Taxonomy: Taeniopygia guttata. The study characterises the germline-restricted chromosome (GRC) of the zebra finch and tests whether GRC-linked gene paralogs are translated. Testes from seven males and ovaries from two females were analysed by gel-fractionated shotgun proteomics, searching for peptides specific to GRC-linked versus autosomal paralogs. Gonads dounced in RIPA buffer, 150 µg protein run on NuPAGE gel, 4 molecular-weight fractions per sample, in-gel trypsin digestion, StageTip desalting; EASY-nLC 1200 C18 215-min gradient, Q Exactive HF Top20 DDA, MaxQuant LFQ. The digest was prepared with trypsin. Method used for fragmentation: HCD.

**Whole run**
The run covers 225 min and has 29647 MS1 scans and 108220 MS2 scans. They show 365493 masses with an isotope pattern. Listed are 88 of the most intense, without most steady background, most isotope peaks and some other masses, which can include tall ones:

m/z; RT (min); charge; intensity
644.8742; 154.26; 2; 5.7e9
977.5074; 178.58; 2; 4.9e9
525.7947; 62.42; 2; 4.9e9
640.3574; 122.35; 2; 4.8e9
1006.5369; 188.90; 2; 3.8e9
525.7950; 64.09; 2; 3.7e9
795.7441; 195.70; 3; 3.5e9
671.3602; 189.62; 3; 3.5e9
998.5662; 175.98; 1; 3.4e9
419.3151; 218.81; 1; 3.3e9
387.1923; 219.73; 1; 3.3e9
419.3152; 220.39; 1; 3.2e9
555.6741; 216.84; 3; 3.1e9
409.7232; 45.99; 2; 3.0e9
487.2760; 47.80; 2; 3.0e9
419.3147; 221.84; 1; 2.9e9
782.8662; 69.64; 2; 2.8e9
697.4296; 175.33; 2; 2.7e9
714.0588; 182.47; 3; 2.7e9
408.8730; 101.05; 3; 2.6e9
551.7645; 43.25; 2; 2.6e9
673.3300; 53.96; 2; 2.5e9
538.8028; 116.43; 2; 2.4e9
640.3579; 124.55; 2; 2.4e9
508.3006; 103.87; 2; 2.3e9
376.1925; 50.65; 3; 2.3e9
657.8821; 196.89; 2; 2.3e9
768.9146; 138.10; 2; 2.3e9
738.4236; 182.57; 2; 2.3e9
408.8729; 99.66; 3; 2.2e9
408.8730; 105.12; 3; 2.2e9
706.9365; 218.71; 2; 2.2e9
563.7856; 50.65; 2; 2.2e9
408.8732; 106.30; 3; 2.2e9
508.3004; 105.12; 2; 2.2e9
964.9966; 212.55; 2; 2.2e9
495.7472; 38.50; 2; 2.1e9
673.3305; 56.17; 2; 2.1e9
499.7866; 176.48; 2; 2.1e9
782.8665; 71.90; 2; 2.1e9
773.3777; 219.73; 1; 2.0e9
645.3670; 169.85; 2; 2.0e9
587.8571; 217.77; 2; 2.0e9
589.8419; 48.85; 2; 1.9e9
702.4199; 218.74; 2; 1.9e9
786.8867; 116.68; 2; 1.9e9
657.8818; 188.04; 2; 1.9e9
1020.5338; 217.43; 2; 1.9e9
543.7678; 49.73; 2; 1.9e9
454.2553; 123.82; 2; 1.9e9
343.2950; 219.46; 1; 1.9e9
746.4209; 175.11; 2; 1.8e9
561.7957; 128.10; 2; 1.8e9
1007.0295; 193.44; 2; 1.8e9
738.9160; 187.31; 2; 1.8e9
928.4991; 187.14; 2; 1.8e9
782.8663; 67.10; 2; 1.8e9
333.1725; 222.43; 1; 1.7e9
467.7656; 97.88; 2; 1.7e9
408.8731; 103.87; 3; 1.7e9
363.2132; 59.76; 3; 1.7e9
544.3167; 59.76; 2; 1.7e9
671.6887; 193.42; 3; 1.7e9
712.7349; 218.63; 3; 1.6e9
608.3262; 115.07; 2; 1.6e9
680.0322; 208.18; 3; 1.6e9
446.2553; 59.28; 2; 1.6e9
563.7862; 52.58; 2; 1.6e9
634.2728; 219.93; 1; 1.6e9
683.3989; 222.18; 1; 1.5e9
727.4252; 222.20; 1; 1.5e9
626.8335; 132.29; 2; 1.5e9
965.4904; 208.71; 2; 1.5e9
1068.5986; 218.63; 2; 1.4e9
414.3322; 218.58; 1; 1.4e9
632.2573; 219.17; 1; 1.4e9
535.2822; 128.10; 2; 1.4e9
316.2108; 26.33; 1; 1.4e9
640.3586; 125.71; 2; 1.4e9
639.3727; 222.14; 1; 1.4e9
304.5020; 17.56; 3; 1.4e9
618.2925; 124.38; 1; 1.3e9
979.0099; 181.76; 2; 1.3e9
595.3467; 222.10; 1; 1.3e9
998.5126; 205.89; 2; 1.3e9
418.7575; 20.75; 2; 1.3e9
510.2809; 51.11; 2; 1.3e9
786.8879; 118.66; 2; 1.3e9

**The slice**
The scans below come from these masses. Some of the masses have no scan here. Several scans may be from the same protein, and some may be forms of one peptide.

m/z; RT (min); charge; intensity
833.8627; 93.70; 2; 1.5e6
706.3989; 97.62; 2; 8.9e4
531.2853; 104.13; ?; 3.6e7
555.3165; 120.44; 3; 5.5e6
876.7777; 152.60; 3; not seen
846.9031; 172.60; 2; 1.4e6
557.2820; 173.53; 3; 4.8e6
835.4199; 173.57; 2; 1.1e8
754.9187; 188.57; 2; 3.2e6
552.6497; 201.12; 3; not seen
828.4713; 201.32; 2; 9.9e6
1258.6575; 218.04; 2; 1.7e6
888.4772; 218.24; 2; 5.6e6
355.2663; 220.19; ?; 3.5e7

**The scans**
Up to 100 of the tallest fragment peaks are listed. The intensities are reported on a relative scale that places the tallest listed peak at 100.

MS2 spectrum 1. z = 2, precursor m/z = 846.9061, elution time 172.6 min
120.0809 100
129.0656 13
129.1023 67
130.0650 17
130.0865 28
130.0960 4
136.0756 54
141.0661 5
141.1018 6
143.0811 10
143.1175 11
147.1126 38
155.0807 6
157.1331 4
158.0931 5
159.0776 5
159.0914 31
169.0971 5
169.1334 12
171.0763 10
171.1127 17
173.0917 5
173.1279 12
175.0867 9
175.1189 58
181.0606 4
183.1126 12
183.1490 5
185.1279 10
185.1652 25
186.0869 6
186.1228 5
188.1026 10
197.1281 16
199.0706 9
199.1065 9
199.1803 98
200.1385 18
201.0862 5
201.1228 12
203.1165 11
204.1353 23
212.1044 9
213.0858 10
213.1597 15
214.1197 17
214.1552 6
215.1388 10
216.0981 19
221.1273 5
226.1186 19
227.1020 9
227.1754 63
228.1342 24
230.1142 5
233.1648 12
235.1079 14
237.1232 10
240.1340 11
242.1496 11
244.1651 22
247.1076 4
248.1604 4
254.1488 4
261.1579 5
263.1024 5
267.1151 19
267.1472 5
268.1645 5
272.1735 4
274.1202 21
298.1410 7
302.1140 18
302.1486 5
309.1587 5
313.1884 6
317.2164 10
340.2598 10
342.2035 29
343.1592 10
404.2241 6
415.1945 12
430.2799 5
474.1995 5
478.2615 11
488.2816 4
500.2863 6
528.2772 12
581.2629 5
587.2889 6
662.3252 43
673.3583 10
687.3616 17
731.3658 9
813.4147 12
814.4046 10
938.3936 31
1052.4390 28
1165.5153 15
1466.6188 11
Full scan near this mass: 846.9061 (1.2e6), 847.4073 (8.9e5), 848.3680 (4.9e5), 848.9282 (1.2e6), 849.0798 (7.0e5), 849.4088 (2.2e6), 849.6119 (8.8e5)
Fragment annotation: y1 +K 147.1126, y2 +T 248.1604, y5 +MDS 581.2629, y8 +PEM 938.3936, y9 +N 1052.4390, y10 +I 1165.5153, y12 +DW 1466.6188, b2 +LI 227.1754, b3 +D 342.2035, b4 +W 528.2772, y1-H2O 129.1023, y1-NH3 130.0865, a2 199.1803, a4 500.2863, internal IDW 415.1945, immonium W 159.0914
Peptide matches:
1) LIDWINPEMMDSTK: 0.99
Source protein: Leukocyte elastase inhibitor (LOC100228737, A0A674GKZ8)

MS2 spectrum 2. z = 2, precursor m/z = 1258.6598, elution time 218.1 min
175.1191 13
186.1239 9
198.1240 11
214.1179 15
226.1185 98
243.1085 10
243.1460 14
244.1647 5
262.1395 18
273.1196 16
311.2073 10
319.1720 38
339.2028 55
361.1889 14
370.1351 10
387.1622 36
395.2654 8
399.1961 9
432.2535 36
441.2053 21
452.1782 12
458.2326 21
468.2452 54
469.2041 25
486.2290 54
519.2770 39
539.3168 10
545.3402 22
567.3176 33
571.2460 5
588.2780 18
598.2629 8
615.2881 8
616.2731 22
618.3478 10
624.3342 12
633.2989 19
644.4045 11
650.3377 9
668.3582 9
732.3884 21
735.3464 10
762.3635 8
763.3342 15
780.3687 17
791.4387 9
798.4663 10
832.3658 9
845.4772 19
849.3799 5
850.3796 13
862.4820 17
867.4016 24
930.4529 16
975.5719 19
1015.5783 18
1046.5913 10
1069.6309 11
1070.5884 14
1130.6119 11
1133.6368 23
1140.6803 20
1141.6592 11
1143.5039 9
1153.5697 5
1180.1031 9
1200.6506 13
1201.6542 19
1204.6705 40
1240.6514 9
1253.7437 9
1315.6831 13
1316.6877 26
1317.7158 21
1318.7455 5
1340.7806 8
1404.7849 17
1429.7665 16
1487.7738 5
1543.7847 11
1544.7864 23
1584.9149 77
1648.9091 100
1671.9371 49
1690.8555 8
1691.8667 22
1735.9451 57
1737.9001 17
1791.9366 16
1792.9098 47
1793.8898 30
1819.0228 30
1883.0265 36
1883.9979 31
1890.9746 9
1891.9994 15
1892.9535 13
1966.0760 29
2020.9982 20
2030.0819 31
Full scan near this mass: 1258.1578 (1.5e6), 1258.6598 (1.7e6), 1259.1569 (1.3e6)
Fragment annotation: y1 +R 175.1191, y3 +GS 319.1720, y4 +L 432.2535, y5 +L 545.3402, y6 +V 644.4045, y7 +M(ox) 791.4387, y8 +A 862.4820, y9 +L 975.5719, y10 +A 1046.5913, y11 +S 1133.6368, y12 +A 1204.6705, y14 +SI 1404.7849, y16 +PF 1648.9091, y17 +S 1735.9451, y18 +F 1883.0265, y19 +F 2030.0819, b3 +SGQ 273.1196, b4 +N 387.1622, b5 +V 486.2290, b6 +F 633.2989, b7 +F 780.3687, b8 +S 867.4016, y11-CH4SO 1069.6309, y12-CH4SO 1140.6803, y14-CH4SO 1340.7806, y16-CH4SO 1584.9149, y17-CH4SO 1671.9371, y18-CH4SO 1819.0228, y19-CH4SO 1966.0760, b4-NH3 370.1351, b5-NH3 469.2041, b6-H2O 615.2881, b6-NH3 616.2731, b7-H2O 762.3635, b7-NH3 763.3342, b8-H2O 849.3799, b8-NH3 850.3796, a5 458.2326, internal NVF 361.1889, internal GQNV 399.1961
Peptide matches:
1) SGQNVFFSPFSIASALAM(ox)VLLGSR at M+1: 0.99
Source protein: Leukocyte elastase inhibitor (LOC100228737, A0A674GKZ8)

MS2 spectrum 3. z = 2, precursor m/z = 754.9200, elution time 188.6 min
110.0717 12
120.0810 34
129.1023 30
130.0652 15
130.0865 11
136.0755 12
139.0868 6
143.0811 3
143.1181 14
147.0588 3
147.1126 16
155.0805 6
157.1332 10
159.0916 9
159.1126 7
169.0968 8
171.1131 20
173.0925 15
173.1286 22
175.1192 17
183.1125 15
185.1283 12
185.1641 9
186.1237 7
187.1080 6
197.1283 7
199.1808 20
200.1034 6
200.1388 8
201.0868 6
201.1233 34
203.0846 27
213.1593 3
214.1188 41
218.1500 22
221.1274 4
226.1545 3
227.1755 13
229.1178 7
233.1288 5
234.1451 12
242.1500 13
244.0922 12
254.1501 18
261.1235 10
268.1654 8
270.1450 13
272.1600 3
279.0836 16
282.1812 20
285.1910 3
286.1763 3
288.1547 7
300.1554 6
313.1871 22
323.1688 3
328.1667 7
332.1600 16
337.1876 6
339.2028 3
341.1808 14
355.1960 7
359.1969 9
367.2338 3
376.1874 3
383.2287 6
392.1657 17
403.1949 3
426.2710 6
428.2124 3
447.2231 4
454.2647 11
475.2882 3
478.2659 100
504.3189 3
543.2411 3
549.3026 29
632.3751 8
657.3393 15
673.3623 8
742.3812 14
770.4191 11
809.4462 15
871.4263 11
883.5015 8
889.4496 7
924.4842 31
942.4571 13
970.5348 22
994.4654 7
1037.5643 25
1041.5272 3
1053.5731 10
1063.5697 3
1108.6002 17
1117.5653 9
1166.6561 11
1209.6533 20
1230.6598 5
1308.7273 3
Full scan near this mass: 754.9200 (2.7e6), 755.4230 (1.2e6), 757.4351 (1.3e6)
Fragment annotation: y1 +K 147.1126, y2 +A 218.1500, y4 +PY 478.2659, y5 +A 549.3026, y7 +FL 809.4462, y8 +D 924.4842, y9 +L 1037.5643, y10 +A 1108.6002, y11 +T 1209.6533, y12 +V 1308.7273, b2 +LS 201.1233, y1-H2O 129.1023, y1-NH3 130.0865, y2-H2O 200.1388, b2-H2O 183.1125, b3-H2O 282.1812, b4-H2O 383.2287, b5-H2O 454.2647, a2 173.1286, internal VTA-H2O 254.1501, internal TAL-H2O 268.1654, internal SVT-H2O 270.1450, internal VTA 272.1600, internal TAL 286.1763, internal SVT 288.1547, internal ALD 300.1554, internal APY 332.1600, internal LDF 376.1874, internal APYA 403.1949, internal ALDF 447.2231, immonium F 120.0810, immonium Y 136.0755
Peptide matches:
1) LSVTALDFLAPYAK: 0.99
Source protein: 60S ribosome subunit biogenesis protein NIP7 homolog (NIP7, A0A674H4J8)

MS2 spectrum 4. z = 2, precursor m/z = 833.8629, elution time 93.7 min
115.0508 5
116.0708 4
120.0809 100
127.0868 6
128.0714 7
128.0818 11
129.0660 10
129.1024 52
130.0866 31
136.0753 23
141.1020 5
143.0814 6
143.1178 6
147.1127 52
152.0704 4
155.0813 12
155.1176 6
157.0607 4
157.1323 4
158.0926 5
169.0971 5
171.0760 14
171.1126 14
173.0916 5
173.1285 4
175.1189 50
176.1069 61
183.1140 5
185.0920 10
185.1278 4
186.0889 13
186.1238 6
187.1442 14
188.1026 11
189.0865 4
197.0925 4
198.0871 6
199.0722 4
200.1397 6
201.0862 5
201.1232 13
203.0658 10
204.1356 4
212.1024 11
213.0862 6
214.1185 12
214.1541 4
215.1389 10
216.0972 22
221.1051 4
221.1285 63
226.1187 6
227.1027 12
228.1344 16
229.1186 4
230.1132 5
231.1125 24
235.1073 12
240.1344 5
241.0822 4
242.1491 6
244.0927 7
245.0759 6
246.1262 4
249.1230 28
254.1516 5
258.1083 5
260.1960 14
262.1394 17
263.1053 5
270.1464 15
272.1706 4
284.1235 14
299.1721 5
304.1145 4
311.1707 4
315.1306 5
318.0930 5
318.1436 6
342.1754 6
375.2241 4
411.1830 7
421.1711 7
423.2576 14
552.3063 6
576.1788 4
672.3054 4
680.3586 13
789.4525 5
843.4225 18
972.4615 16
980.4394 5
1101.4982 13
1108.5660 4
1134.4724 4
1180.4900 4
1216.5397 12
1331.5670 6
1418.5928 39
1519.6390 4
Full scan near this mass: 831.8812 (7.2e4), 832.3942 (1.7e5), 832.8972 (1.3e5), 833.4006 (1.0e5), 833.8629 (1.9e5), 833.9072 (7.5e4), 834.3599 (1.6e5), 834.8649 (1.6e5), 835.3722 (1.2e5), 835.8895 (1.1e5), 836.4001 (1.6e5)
Fragment annotation: y1 +K 147.1127, y2 +L 260.1960, y3 +Y 423.2576, y4 +E 552.3063, y5 +Q 680.3586, y6 +Y 843.4225, y7 +E 972.4615, y8 +E 1101.4982, y9 +D 1216.5397, y10 +D 1331.5670, y11 +S 1418.5928, y12 +T 1519.6390, b2 +FT 249.1230, y1-H2O 129.1024, y1-NH3 130.0866, b2-H2O 231.1125, b3-H2O 318.1436, a2 221.1285, internal TS-H2O 171.0760, internal TS 189.0865, internal SD 203.0658, internal QE-CO 230.1132, internal DE 245.0759, internal QE 258.1083, internal TSD 304.1145, internal SDD 318.0930, internal EYQ 421.1711, immonium F 120.0809, immonium Y 136.0753
Peptide matches:
1) FTSDDEEYQEYLK: 0.99
Source protein: RNA guanine-7 methyltransferase activating subunit (RAMAC, A0A674HKG0)

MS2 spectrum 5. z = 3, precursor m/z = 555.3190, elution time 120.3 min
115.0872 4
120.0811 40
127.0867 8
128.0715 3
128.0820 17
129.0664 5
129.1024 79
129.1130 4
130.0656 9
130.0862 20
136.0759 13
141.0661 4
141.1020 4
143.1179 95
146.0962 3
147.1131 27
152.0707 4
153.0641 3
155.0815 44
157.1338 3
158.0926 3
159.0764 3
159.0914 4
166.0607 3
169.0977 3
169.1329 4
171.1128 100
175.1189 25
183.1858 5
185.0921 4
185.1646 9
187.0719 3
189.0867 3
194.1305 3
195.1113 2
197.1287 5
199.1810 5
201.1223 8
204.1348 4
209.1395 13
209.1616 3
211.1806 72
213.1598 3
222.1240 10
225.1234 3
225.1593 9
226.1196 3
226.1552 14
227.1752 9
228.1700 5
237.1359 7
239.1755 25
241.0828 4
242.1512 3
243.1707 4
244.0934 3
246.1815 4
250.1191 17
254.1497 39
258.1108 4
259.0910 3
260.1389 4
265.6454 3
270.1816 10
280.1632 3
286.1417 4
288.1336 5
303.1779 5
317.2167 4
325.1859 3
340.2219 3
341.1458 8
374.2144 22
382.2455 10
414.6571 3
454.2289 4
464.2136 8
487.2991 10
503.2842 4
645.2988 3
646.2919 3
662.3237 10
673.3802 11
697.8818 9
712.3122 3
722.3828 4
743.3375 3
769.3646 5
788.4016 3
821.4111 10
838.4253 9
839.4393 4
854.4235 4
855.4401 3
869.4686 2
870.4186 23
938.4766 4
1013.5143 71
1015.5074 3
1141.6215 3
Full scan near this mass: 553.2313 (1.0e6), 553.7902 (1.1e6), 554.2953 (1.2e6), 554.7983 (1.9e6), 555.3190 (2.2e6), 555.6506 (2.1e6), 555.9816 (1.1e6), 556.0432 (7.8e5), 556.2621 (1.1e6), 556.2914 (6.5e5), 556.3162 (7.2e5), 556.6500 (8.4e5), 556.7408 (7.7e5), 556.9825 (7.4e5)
Fragment annotation: y1 +R 175.1189, y3 +GA 303.1779, y4 +A 374.2144, y5 +I 487.2991, y6 +W 673.3802, y7 +D 788.4016, y9 +PQ 1013.5143, y10 +K 1141.6215, y13++ +PGV 697.8818, b2 +AV 171.1128, b3 +V 270.1816, y1-NH3 158.0926, a2 143.1179, internal IAG 242.1512, internal VPG 254.1497, internal PQD 341.1458, internal PGVK 382.2455, immonium R 129.1130, immonium W 159.0914
Peptide matches:
1) AVVPGVKPQDWIAGAR: 0.90
Source protein: Endoplasmic reticulum membrane protein complex subunit 7 (EMC7, A0A674HKM0)

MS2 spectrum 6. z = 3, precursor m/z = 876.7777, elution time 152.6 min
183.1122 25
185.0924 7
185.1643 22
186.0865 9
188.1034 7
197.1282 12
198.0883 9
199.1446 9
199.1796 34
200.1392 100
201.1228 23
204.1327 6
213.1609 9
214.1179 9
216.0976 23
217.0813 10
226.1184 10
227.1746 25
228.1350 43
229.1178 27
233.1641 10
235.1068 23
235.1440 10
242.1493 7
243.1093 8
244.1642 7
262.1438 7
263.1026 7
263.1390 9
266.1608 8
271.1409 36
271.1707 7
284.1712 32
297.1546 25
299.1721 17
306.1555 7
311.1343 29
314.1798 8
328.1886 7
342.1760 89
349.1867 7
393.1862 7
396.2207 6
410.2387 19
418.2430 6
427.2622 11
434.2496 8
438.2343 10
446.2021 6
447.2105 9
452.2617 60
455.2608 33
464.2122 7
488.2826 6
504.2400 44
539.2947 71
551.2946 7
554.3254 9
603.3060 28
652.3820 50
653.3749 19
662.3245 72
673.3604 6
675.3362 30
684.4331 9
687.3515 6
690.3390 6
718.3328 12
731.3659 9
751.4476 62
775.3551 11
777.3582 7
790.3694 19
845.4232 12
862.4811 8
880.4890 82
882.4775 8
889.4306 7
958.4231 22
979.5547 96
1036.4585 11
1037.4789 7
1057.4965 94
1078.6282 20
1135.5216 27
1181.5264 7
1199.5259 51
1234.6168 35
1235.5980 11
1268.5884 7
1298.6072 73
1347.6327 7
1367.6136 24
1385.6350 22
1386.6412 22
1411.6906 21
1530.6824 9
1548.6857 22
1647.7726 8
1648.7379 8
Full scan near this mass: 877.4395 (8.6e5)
Fragment annotation: y2 +HK 284.1712, y4 +PA 452.2617, y5 +S 539.2947, y6 +I 652.3820, y7 +V 751.4476, y8 +E 880.4890, y9 +V 979.5547, y10 +V 1078.6282, b2 +TD 217.0813, b9 958.4231, b10 +V 1057.4965, b13 +PSG 1298.6072, b14 +S 1385.6350, b15 +Y 1548.6857, b16 +V 1647.7726, y2-H2O 266.1608, y4-H2O 434.2496, y8-H2O 862.4811, b14-H2O 1367.6136, b15-H2O 1530.6824, internal PAH 306.1555, internal VVE 328.1886, internal SPAH 393.1862, b14 isotope 1386.6412
Peptide matches:
1) TDGSFVVHDVPSGSYVVEVISPAHK at M+2: 0.99
Source protein: Endoplasmic reticulum membrane protein complex subunit 7 (EMC7, A0A674HKM0)

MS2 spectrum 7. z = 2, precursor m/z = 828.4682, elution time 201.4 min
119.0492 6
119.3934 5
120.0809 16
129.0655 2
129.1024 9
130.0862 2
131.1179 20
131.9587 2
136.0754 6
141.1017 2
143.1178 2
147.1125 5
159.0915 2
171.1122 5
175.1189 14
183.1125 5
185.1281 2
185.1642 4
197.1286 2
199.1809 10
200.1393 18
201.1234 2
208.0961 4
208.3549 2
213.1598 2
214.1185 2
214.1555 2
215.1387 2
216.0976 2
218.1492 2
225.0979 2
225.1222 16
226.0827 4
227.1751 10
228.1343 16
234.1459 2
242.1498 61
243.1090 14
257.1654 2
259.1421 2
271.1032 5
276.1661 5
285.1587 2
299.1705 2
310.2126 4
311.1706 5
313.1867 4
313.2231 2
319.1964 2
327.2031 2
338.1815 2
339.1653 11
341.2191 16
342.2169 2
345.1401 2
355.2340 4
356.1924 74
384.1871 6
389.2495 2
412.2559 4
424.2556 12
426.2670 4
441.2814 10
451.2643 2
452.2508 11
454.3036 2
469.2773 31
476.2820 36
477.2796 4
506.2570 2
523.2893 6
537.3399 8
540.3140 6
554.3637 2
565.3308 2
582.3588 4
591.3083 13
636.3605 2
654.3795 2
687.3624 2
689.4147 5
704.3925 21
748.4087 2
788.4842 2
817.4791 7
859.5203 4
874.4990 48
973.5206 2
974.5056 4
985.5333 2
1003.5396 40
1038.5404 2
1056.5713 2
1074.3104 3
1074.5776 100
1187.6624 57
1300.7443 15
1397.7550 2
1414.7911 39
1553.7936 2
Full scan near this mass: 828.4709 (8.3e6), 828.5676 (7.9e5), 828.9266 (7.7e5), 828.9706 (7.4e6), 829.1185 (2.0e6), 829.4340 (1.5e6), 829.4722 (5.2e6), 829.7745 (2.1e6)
Fragment annotation: y1 +R 175.1189, y2 +T 276.1661, y3 +L 389.2495, y4 +S 476.2820, y5 +D 591.3083, y6 +L 704.3925, y7 +I 817.4791, y8 +G 874.4990, y9 +E 1003.5396, y10 +A 1074.5776, y11 +L 1187.6624, y12 +L 1300.7443, y13 +N 1414.7911, b2 +IQ 242.1498, b3 +N 356.1924, b4 +L 469.2773, b5 +L 582.3588, y2-NH3 259.1421, y6-NH3 687.3624, y9-H2O 985.5333, y10-H2O 1056.5713, y13-NH3 1397.7550, b2-NH3 225.1222, b3-H2O 338.1815, b3-NH3 339.1653, b4-H2O 451.2643, b4-NH3 452.2508, b5-NH3 565.3308, a2 214.1555, a4 441.2814, a5 554.3637, internal GI-CO 143.1178, internal GI 171.1122, internal SL-H2O 183.1125, internal LA 185.1281, internal LT-H2O 197.1286, internal LL-CO 199.1809, internal NL-CO 200.1393, internal SL 201.1234, internal LT 215.1387, internal LL 227.1751, internal NL 228.1343, internal QN 243.1090, internal NLL 341.2191, internal NLLA 412.2559
Peptide matches:
1) IQNLLAEGILDSLTR: 0.99
Source protein: Leukocyte elastase inhibitor (LOC100228737, A0A674GKZ8)

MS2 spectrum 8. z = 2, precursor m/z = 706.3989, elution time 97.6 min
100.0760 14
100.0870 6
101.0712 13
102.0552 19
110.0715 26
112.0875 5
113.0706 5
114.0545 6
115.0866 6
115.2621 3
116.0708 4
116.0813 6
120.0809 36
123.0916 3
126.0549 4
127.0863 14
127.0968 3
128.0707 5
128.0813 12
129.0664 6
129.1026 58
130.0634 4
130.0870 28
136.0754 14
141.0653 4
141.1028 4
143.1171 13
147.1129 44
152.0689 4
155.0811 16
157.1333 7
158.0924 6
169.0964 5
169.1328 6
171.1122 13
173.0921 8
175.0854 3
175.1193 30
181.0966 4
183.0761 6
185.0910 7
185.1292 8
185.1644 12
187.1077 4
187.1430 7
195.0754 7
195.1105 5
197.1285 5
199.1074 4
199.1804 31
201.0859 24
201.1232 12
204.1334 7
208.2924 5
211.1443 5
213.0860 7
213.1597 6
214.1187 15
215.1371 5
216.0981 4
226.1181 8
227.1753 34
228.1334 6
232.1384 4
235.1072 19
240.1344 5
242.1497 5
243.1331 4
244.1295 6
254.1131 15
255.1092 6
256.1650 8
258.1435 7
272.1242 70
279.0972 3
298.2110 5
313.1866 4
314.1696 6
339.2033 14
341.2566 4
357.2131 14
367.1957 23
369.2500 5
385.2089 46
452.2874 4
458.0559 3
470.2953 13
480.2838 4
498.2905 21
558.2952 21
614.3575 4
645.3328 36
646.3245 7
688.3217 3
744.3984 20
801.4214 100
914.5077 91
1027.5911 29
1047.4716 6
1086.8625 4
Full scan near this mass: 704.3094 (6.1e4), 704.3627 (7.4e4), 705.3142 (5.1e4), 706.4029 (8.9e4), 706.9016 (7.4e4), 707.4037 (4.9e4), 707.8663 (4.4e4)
Fragment annotation: y1 +R 175.1193, y5 558.2952, y6 +S 645.3328, y7 +V 744.3984, y8 +G 801.4214, y9 +L 914.5077, y10 +I 1027.5911, b2 +EA 201.0859, b3 +A 272.1242, b4 +L 385.2089, b5 +I 498.2905, y1-NH3 158.0924, b2-H2O 183.0761, b3-H2O 254.1131, b4-H2O 367.1957, b5-H2O 480.2838, a1 102.0552, a2 173.0921, a3 244.1295, a4 357.2131, a5 470.2953, internal LG-CO 143.1171, internal AL-CO 157.1333, internal VS-H2O 169.0964, internal LG 171.1122, internal PT-H2O 181.0966, internal SP 185.0910, internal AL 185.1292, internal VS 187.1077, internal PT 199.1074, internal LI-CO 199.1804, internal LI 227.1753, internal AAL 256.1650, internal ALI 298.2110, internal AALI 369.2500, immonium R-NH3 112.0875
Peptide matches:
1) EAALILGVSPTANR: 0.99
Source protein: Mitochondrial import inner membrane translocase subunit TIM14 (DNAJC19, H0ZJW7)

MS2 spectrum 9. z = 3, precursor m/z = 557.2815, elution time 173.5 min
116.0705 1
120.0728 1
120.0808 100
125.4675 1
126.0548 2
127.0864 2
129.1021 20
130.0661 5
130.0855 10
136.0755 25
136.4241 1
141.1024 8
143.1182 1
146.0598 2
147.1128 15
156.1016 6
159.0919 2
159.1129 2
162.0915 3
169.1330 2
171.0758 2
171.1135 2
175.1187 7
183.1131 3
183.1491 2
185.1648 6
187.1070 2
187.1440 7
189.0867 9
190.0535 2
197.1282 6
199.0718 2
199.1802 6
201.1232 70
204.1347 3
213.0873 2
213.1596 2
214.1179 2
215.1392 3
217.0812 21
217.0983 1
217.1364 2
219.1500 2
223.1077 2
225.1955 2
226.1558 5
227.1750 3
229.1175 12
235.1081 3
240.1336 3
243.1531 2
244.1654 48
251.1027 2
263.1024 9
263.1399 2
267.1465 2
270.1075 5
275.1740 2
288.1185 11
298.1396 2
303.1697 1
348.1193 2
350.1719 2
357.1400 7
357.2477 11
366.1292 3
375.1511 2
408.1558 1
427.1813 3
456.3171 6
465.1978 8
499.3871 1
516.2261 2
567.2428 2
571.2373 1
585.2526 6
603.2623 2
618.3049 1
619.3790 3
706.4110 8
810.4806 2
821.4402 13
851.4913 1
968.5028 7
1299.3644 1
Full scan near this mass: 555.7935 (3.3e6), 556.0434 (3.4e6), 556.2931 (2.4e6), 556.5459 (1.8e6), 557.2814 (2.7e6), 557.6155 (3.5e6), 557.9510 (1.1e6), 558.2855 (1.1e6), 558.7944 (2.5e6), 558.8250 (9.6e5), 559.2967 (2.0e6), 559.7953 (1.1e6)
Fragment annotation: y1 +K 147.1128, y2 +P 244.1654, y3 +L 357.2477, y4 +V 456.3171, y5 +Y 619.3790, y6 +S 706.4110, y7 +D 821.4402, y8 +F 968.5028, b2 +DI 229.1175, b5 +SEA 516.2261, b6 +S 603.2623, y1-H2O 129.1021, y1-NH3 130.0855, y2-H2O 226.1558, b3-H2O 298.1396, b4-H2O 427.1813, b6-H2O 585.2526, a2 201.1232, internal SV-CO 159.1129, internal VL-CO 185.1648, internal SV 187.1070, internal SE-CO 189.0867, internal SE-H2O 199.0718, internal VL 213.1596, internal SE 217.0812, internal SY-CO 223.1077, internal FD-CO 235.1081, internal SY 251.1027, internal FD 263.1024, internal YV 263.1399, internal SEA-H2O 270.1075, internal SEA 288.1185, internal DSY-H2O 348.1193, internal SYV 350.1719, internal DSY 366.1292, internal SEAS 375.1511, internal DSYV 465.1978, immonium F 120.0808, immonium Y 136.0755
Peptide matches:
1) DISEASVFDSYVLPK: 0.99
Source protein: 40S ribosomal protein S26 (RPS26, B5FYD8)

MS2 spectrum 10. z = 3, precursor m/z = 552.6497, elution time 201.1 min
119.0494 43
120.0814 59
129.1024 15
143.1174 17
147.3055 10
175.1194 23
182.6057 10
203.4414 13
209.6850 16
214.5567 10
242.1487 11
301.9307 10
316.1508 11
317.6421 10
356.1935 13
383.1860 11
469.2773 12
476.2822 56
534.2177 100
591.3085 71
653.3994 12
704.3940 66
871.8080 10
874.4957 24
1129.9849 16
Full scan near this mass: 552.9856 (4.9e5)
The same neutral mass as scan 7, in a different charge state and at about the same time. Recurring here: that scan's b2, b3, b4, y1, y4, y5, y6 and y8.
Fragment annotation: y1 +R 175.1194, y4 +SLT 476.2822, y5 +D 591.3085, y6 +L 704.3940, y8 +GI 874.4957, b2 +IQ 242.1487, b3 +N 356.1935, b4 +L 469.2773, b6 +LA 653.3994, internal LDS 316.1508
Peptide matches:
1) IQNLLAEGILDSLTR: 0.99
Source protein: Leukocyte elastase inhibitor (LOC100228737, A0A674GKZ8)

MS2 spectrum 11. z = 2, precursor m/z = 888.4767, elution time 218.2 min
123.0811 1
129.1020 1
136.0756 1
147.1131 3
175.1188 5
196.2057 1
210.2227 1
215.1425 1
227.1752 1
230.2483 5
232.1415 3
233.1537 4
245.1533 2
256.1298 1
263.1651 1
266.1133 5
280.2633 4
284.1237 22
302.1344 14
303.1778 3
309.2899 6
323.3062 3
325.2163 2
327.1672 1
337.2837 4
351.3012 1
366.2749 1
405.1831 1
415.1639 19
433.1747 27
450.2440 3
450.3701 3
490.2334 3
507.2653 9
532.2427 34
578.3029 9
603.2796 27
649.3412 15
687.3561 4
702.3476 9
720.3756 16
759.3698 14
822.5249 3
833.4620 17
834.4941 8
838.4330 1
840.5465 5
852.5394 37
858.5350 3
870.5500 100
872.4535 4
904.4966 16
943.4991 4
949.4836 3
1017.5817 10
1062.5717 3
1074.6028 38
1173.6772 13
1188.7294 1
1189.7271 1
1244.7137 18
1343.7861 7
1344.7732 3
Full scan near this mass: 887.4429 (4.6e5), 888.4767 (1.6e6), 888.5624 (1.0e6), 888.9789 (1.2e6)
Fragment annotation: y1 +R 175.1188, y2 +G 232.1415, y3 +A 303.1778, y4 +F 450.2440, y5 +G 507.2653, y6 +A 578.3029, y7 +A 649.3412, y8 +A 720.3756, y9 +I 833.4620, y10 +A 904.4966, y11 +L 1017.5817, y12 +G 1074.6028, y13 +V 1173.6772, y14 +A 1244.7137, y15 +V 1343.7861, b3 +(ac)-AST 302.1344, b4 +M 433.1747, b5 +V 532.2427, b6 +A 603.2796, b7 +V 702.3476, b8 +G 759.3698, b9 +L 872.4535, b10 +A 943.4991, b3-H2O 284.1237, b4-H2O 415.1639, a4 405.1831
Peptide matches:
1) (ac)-ASTMVAVGLAIAAAGFAGR: 0.99
Source protein: Mitochondrial import inner membrane translocase subunit TIM14 (DNAJC19, H0ZJW7)

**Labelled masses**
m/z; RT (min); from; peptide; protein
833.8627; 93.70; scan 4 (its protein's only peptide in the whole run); FTSDDEEYQEYLK; RAMAC (rests on one peptide)
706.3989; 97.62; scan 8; EAALILGVSPTANR; DNAJC19
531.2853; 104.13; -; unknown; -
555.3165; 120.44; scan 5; AVVPGVKPQDWIAGAR; EMC7
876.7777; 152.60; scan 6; TDGSFVVHDVPSGSYVVEVISPAHK at M+2; EMC7
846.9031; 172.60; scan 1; LIDWINPEMMDSTK; Leukocyte elastase inhibitor (A0A674GKZ8)
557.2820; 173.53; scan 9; DISEASVFDSYVLPK; RPS26
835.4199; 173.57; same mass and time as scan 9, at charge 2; DISEASVFDSYVLPK; RPS26
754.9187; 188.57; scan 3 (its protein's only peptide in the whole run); LSVTALDFLAPYAK; NIP7 (rests on one peptide)
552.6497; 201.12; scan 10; IQNLLAEGILDSLTR; Leukocyte elastase inhibitor (A0A674GKZ8)
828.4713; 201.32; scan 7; IQNLLAEGILDSLTR; Leukocyte elastase inhibitor (A0A674GKZ8)
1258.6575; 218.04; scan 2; SGQNVFFSPFSIASALAM(ox)VLLGSR at M+1; Leukocyte elastase inhibitor (A0A674GKZ8)
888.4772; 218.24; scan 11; (ac)-ASTMVAVGLAIAAAGFAGR; DNAJC19
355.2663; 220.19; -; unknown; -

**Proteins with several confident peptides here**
- Scans 1, 2, 7 and 10: 3 peptides of Leukocyte elastase inhibitor (LOC100228737, A0A674GKZ8). These scans cover residues 23-46, 141-155 and 252-265 of its 377 residues.
- Scans 5 and 6: 2 peptides of Endoplasmic reticulum membrane protein complex subunit 7 (EMC7, A0A674HKM0). These scans cover residues 146-161 and 175-199 of its 337 residues.
- Scans 8 and 11: 2 peptides of Mitochondrial import inner membrane translocase subunit TIM14 (DNAJC19, H0ZJW7). These scans cover residues 2-20 and 62-75 of its 116 residues.